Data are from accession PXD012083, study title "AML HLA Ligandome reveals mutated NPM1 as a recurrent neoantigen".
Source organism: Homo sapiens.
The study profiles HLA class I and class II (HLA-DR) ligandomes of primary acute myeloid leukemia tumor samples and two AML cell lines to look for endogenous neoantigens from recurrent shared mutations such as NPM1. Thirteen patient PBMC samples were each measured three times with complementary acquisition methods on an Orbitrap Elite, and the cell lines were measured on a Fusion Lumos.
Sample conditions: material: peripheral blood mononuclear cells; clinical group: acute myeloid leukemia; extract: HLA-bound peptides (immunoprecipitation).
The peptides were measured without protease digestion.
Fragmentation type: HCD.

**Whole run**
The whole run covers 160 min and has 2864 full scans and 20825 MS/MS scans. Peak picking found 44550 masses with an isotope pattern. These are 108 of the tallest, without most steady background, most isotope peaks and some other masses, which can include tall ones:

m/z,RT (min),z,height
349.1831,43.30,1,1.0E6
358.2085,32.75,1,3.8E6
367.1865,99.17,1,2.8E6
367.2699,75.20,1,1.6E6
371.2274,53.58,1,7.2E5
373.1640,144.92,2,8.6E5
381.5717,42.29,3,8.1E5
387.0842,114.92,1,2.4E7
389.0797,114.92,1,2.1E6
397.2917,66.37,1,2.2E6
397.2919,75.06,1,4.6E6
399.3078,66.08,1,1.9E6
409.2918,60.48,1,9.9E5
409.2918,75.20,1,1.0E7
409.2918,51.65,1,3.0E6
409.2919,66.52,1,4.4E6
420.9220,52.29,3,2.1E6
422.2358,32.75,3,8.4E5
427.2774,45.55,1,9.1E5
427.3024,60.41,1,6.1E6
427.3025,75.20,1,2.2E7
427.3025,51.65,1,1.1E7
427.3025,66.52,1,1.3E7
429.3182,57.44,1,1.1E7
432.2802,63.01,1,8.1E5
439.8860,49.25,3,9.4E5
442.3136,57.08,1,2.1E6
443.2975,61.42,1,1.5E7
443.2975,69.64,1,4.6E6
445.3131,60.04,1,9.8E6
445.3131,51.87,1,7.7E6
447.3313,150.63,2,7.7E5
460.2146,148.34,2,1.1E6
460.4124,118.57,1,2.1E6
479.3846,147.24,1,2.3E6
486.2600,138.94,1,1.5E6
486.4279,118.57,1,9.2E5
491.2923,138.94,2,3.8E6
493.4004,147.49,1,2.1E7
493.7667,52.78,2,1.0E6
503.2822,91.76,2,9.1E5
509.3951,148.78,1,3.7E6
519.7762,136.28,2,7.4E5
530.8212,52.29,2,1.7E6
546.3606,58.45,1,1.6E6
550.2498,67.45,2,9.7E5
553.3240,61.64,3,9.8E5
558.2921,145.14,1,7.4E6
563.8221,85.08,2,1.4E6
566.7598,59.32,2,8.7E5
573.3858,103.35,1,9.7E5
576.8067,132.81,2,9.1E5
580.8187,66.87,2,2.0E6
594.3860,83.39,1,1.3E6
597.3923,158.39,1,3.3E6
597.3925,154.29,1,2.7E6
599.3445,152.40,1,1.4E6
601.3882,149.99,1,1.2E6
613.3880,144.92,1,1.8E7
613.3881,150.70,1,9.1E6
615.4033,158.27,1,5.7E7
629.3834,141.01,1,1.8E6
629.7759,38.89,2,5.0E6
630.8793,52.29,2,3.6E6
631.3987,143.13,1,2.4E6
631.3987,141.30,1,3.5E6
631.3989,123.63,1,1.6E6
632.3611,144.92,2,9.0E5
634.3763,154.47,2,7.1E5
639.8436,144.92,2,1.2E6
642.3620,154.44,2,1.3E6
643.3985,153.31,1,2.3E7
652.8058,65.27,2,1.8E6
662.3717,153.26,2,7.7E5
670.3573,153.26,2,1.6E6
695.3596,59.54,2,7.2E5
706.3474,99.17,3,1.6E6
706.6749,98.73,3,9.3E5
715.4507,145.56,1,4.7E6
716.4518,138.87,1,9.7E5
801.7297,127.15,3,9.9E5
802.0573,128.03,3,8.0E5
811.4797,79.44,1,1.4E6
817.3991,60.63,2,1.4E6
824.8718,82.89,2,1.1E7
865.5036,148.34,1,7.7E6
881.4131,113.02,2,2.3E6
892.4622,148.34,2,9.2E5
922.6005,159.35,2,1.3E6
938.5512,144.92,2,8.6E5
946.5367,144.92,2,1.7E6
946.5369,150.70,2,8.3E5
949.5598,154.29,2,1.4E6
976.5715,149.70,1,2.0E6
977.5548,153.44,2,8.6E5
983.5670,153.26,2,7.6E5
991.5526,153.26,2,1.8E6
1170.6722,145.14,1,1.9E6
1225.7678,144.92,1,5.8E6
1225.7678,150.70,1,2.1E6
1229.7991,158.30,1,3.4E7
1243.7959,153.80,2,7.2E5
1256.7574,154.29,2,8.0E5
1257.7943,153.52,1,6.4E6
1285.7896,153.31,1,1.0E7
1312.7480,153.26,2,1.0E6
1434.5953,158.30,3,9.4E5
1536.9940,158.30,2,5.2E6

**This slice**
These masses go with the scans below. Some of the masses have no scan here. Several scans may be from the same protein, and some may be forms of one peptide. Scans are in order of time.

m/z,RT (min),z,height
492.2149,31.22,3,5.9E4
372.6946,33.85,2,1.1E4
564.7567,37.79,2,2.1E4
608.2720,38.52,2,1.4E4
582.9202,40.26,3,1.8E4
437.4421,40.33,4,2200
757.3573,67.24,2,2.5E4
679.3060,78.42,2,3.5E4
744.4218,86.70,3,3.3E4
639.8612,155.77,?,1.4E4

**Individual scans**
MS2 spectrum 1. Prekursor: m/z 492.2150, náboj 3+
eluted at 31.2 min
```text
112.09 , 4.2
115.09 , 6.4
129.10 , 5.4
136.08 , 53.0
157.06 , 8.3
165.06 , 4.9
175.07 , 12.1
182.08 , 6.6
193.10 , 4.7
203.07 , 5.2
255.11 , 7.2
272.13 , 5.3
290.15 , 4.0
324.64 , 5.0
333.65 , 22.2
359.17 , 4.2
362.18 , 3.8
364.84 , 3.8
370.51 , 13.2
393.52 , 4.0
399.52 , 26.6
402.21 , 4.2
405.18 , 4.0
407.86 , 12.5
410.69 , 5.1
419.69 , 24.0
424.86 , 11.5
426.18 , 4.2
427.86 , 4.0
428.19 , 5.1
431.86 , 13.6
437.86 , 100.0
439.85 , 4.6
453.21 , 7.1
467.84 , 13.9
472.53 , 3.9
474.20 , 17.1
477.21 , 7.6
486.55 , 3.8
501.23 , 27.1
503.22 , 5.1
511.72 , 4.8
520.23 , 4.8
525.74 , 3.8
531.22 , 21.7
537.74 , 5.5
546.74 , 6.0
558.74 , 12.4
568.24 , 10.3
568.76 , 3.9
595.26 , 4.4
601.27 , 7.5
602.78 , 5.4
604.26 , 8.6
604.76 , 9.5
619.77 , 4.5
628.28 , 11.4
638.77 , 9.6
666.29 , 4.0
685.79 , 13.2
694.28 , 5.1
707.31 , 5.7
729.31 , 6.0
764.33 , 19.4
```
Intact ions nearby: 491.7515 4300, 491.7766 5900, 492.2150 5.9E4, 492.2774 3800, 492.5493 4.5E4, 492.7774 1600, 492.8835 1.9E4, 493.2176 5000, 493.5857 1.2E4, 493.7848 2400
Matched peaks: 112.09 immonium R-NH3, 136.08 immonium Y, 175.07 a2, 182.08 y1, 203.07 b2, 359.17 b3, 424.86 y10^3, 453.21 y3, 474.20 b4, 501.23 y8^2, 503.22 a5, 511.72 b9^2, 531.22 b5, 558.74 y9^2, 568.24 y4, 628.28 y10-NH3^2, 638.77 b11-NH3^2, 666.29 a6, 685.79 y11-NH3^2, 694.28 b6, 707.31 y5-NH3, 764.33 y6-NH3
Leading candidate: SDRDGYGRDRDY, probability 99%

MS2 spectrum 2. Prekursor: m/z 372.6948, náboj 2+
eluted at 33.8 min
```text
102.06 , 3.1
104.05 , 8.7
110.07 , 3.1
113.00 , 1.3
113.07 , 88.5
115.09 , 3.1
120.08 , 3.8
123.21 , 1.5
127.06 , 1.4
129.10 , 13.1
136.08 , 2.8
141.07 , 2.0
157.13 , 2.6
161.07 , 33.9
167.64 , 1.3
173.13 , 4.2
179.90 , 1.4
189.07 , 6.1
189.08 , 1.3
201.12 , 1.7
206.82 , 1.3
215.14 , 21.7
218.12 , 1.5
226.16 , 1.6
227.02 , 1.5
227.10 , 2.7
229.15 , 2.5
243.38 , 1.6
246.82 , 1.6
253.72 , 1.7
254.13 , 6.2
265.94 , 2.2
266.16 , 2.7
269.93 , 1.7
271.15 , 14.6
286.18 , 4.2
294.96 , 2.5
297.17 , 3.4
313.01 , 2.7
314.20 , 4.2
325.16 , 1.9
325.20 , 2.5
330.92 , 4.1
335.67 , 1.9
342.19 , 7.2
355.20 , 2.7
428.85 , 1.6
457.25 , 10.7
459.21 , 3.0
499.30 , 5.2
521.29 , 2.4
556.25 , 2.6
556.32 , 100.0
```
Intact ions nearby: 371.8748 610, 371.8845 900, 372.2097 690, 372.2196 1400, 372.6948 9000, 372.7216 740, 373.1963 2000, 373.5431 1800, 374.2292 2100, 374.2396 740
Matched peaks: 104.05 immonium M, 161.07 a2, 189.07 b2, 215.14 y2, 271.15 int(GGR), 286.18 y3, 325.20 int(RAP), 335.67 y7-NH3^2, 342.19 int(GGRA), 459.21 b5, 499.30 y5, 556.32 y6
Leading candidate: GMGGRAPV, probability 70%

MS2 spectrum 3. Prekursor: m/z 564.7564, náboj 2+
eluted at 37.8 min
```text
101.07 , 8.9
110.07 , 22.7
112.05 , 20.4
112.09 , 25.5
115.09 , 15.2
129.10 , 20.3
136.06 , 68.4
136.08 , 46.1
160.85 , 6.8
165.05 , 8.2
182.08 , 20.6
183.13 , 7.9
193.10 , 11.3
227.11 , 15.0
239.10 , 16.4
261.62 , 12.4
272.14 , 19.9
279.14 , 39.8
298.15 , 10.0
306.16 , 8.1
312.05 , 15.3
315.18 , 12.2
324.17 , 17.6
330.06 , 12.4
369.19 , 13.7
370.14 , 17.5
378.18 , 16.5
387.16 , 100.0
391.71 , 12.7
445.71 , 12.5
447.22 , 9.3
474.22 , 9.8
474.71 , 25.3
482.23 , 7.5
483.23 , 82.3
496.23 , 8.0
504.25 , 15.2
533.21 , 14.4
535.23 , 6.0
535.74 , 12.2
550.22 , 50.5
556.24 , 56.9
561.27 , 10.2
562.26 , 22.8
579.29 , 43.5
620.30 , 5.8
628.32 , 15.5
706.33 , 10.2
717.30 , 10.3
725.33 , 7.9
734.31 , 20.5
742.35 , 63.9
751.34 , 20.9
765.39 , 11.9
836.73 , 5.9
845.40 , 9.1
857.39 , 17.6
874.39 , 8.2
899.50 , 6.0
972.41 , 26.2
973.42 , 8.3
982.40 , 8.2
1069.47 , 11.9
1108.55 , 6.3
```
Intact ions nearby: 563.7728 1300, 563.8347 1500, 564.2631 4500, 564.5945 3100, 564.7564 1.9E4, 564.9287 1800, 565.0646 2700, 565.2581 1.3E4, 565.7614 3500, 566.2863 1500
Matched peaks: 112.09 immonium R-NH3, 136.08 immonium Y, 182.08 y1, 239.10 y2, 272.14 b2, 370.14 b3-NH3, 378.18 y3-NH3, 387.16 b3, 445.71 b7^2, 474.22 b8^2, 482.23 y4, 533.21 b4-NH3, 550.22 b4, 556.24 precursor-NH3^2, 561.27 y5-H2O, 562.26 y5-NH3, 579.29 y5, 725.33 y6-NH3, 734.31 b6, 742.35 y6, 857.39 y7, 972.41 y8
Leading candidate: RDDYPSRGY, probability 99%

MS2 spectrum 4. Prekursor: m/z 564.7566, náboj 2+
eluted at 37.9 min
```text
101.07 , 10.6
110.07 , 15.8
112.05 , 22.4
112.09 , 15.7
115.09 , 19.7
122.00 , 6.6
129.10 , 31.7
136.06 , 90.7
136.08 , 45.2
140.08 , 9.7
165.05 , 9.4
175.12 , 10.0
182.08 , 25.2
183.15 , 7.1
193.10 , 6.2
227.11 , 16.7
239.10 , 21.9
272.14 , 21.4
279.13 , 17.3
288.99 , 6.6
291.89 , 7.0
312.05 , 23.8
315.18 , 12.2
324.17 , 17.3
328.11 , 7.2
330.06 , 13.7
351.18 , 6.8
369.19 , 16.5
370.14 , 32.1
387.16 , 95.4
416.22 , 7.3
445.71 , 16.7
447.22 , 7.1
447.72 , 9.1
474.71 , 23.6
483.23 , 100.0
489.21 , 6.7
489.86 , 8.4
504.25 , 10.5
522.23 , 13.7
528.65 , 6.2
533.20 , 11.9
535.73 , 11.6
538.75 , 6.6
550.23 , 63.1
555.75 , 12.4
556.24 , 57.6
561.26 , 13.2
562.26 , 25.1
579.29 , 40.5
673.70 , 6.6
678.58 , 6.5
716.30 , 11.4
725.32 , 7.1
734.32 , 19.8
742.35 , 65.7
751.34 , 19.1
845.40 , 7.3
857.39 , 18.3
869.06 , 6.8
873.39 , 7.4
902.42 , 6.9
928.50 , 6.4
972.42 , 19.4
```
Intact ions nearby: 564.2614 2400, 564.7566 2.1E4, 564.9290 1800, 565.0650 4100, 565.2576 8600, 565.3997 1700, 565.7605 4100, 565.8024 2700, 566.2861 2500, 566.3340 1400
The same precursor as scan 3 and at about the same time. Recurring here: that scan's b4, b6, b7^2, y1, y2, y5, y6 and y7.
Matched peaks: 112.09 immonium R-NH3, 136.08 immonium Y, 182.08 y1, 239.10 y2, 272.14 b2, 370.14 b3-NH3, 387.16 b3, 445.71 b7^2, 522.23 a4, 533.20 b4-NH3, 550.23 b4, 555.75 precursor-H2O^2, 556.24 precursor-NH3^2, 562.26 y5-NH3, 579.29 y5, 716.30 b6-H2O, 725.32 y6-NH3, 734.32 b6, 742.35 y6, 857.39 y7, 873.39 b7-NH3
Leading candidate: RDDYPSRGY, probability 99%

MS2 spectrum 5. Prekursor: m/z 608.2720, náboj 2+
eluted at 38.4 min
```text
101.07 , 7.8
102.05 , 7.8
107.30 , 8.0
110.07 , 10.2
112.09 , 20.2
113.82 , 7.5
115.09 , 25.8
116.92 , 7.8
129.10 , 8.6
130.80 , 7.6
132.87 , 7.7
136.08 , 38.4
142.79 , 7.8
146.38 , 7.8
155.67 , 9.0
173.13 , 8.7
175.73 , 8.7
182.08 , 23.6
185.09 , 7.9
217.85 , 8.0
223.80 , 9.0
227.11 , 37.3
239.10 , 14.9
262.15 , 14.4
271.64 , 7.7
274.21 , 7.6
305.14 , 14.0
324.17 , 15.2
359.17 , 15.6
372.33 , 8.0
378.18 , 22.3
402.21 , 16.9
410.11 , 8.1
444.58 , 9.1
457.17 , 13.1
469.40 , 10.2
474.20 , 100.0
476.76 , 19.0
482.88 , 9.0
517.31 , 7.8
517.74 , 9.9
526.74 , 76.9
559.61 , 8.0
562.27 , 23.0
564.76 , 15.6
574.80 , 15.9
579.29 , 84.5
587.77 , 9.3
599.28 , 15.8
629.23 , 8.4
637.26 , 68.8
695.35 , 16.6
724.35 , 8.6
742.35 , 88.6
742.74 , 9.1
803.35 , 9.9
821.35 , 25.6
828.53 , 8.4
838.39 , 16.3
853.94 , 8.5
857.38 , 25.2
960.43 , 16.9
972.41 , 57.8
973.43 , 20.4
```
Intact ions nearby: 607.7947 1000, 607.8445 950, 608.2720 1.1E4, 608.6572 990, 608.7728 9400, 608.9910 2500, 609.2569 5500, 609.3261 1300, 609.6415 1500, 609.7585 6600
Compared with scan 4, this peptide measures about 87.03 Da heavier. Recurring here: that scan's y1, y2, y5, y6 and y7. Moved by the same mass: scan 4's b2 to 359.17 (b3 here), b3 to 474.20 (b4 here), b4 to 637.26 (b5 here), b6 to 821.35 (b7 here).
Matched peaks: 112.09 immonium R-NH3, 136.08 immonium Y, 182.08 y1, 185.09 int(PS), 227.11 b2-NH3, 239.10 y2, 359.17 b3, 378.18 y3-NH3, 457.17 b4-NH3, 474.20 b4, 517.74 b9^2, 562.27 y5-NH3, 564.76 y9^2, 579.29 y5, 599.28 precursor-H2O^2, 637.26 b5, 724.35 y6-H2O, 742.35 y6, 821.35 b7, 857.38 y7, 960.43 b8-NH3, 972.41 y8
Leading candidate: SRDDYPSRGY, probability 99%

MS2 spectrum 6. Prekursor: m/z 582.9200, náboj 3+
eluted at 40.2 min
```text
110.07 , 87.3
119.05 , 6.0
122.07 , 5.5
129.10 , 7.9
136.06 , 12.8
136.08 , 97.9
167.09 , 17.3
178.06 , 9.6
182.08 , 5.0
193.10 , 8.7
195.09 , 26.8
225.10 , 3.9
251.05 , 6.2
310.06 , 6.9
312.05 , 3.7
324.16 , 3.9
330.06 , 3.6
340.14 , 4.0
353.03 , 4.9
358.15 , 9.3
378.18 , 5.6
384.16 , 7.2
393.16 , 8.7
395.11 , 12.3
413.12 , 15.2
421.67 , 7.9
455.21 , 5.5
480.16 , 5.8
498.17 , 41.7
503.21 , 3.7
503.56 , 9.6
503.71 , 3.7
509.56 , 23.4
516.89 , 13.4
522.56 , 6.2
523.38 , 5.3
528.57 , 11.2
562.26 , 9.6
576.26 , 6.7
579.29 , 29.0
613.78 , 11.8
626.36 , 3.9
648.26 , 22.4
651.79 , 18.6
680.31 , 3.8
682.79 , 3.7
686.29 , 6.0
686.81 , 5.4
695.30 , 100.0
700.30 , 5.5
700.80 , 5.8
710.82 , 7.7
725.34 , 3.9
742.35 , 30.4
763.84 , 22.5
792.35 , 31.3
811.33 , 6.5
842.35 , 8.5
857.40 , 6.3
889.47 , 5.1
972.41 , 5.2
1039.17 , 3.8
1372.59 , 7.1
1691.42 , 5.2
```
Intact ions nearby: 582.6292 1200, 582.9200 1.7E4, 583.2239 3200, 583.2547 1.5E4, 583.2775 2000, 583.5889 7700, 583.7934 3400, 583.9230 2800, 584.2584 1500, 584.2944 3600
Compared with scan 5, the neutral mass is about 531.21 Da heavier. Shared peaks include that scan's y1, y5, y6 and y8.
Matched peaks: 110.07 immonium H, 136.08 immonium Y, 167.09 int(GH-CO), 182.08 y1, 193.10 a2, 195.09 int(GH), 225.10 int(HS), 340.14 b3-H2O, 358.15 b3, 378.18 y3-NH3, 503.21 b9^2, 503.71 b9^2+i, 509.56 y13^3, 528.57 y14^3, 562.26 y5-NH3, 579.29 y5, 651.79 y11^2, 695.30 y12^2, 742.35 y6, 763.84 y13^2, 792.35 y14^2, 972.41 y8, 1372.59 y12-NH3
Leading candidate: YGHSSSRDDYPSRGY, probability 99%

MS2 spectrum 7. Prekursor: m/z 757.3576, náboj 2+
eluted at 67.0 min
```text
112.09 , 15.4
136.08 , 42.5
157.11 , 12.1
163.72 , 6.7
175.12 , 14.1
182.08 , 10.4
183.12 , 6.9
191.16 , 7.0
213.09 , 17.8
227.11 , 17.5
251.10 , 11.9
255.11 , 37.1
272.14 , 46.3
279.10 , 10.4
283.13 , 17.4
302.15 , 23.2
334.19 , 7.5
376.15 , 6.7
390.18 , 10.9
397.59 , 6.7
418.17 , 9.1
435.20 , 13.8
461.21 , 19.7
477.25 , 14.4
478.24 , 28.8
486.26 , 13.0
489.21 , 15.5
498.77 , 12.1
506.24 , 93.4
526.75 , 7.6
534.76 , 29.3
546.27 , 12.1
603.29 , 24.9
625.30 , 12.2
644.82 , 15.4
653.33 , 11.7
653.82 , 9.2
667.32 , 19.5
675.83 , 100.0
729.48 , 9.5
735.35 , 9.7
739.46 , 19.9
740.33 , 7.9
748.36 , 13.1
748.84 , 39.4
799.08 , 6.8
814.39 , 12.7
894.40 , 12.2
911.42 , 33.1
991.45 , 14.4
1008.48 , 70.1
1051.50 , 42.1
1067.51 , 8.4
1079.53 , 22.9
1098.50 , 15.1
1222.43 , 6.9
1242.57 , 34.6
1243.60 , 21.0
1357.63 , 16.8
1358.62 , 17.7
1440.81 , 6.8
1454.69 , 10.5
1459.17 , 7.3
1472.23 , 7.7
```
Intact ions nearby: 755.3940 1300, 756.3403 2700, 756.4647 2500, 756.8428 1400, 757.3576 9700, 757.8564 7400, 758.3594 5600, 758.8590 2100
Matched peaks: 112.09 immonium R-NH3, 136.08 immonium Y, 182.08 y1, 251.10 int(DY-CO), 255.11 b2-NH3, 272.14 b2, 279.10 int(DY), 283.13 y2, 418.17 b3-NH3, 435.20 b3, 477.25 b8^2, 478.24 a4, 489.21 b4-NH3, 506.24 b4, 534.76 b9^2, 603.29 b5, 748.36 precursor-H2O^2, 748.84 precursor-NH3^2, 814.39 y6, 894.40 y7-NH3, 911.42 y7, 991.45 y8-NH3, 1008.48 y8, 1051.50 b9-NH3, 1079.53 y9, 1242.57 y10, 1357.63 y11
Leading candidate: RDYAPPPRDYTY, probability 99%

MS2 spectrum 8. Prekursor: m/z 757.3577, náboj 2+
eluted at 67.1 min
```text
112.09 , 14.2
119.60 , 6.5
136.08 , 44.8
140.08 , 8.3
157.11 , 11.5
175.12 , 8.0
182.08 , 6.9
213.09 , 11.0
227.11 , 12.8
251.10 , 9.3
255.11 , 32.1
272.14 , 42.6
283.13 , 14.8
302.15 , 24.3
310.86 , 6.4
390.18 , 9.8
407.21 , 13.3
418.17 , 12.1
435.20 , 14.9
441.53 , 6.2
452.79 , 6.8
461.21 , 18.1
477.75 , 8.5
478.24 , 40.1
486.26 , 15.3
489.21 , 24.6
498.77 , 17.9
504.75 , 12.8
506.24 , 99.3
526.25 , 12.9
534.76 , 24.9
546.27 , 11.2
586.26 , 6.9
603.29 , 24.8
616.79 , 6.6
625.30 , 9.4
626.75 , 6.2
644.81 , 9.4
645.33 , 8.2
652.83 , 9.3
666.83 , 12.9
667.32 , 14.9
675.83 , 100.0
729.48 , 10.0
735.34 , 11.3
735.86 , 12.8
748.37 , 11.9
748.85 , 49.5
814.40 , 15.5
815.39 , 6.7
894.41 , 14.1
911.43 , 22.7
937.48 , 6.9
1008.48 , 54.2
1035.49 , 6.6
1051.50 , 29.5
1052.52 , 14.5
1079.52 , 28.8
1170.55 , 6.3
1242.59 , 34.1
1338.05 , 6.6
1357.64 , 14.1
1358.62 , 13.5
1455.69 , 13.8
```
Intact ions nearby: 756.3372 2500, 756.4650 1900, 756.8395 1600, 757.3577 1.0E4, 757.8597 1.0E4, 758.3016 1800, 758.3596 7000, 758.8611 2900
Same precursor as scan 7 and at about the same time. Recurring here: scan 7's b5, b9^2, y1, y2, y7, y8, y9 and y10.
Matched peaks: 112.09 immonium R-NH3, 136.08 immonium Y, 182.08 y1, 255.11 b2-NH3, 272.14 b2, 283.13 y2, 407.21 a3, 418.17 b3-NH3, 435.20 b3, 478.24 a4, 489.21 b4-NH3, 504.75 y8^2, 506.24 b4, 526.25 b9-NH3^2, 534.76 b9^2, 586.26 b5-NH3, 603.29 b5, 666.83 b11^2, 748.85 precursor-NH3^2, 894.41 y7-NH3, 911.43 y7, 1008.48 y8, 1051.50 b9-NH3, 1079.52 y9, 1242.59 y10
Leading candidate: RDYAPPPRDYTY, probability 99%

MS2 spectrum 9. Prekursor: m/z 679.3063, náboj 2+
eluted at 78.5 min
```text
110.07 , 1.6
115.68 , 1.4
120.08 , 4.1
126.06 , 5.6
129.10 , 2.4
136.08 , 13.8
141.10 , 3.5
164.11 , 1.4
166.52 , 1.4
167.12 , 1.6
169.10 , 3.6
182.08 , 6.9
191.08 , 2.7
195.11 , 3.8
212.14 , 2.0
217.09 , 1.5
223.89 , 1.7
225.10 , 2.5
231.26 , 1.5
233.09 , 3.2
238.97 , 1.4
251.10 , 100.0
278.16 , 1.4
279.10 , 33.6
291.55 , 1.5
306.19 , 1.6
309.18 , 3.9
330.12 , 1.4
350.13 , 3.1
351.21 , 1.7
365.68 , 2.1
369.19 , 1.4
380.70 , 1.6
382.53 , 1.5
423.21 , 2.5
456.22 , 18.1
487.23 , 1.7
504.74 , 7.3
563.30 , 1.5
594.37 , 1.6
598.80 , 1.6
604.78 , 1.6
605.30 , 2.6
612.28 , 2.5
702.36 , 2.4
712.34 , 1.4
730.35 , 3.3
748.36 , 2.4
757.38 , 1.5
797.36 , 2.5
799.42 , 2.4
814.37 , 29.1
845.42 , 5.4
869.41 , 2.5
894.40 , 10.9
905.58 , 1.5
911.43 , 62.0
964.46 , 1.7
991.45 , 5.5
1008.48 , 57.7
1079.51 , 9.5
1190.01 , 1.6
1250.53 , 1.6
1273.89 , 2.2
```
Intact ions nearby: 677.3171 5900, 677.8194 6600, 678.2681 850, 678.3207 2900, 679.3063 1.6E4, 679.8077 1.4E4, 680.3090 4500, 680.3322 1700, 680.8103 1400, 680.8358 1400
Against scan 7, this peptide measures about 156.10 Da lighter. The peaks in common include that scan's y1, y6, y7, y8 and y9. Shifted by that mass: scan 7's b3 to 279.10 (b2 here), b4 to 350.13 (b3 here).
Matched peaks: 136.08 immonium Y, 141.10 int(AP-CO), 167.12 int(PP-CO), 169.10 int(AP), 182.08 y1, 195.11 int(PP), 251.10 a2, 279.10 b2, 350.13 b3, 351.21 int(PPR), 369.19 int(PRD), 456.22 y7^2, 504.74 y8^2, 730.35 int(PPRDYT), 814.37 y6, 911.43 y7, 991.45 y8-NH3, 1008.48 y8, 1079.51 y9
Leading candidate: DYAPPPRDYTY, probability 99%

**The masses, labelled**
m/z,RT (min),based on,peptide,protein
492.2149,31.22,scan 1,SDRDGYGRDRDY,RBMX
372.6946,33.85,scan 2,GMGGRAPV (uncertain),"RBMX, if the peptide is right"
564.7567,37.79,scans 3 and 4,RDDYPSRGY,RBMX (or a close relative)
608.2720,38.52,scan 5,SRDDYPSRGY,RBMX (or a close relative)
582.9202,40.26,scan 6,YGHSSSRDDYPSRGY,RBMX (or a close relative)
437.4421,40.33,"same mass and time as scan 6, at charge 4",YGHSSSRDDYPSRGY,RBMX (or a close relative)
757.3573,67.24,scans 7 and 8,RDYAPPPRDYTY,RBMX (or a close relative)
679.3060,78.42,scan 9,DYAPPPRDYTY,RBMX (or a close relative)
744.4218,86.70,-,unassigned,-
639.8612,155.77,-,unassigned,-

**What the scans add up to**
- Scans 1, 3, 4, 5, 6, 7, 8 and 9: 6 peptides of RNA-binding motif protein, X chromosome (RBMX, P38159). These scans cover residues 232-243 and 246-272 of its 391 residues. 5 of the peptides could also come from a close relative. Scan 2 may belong here too.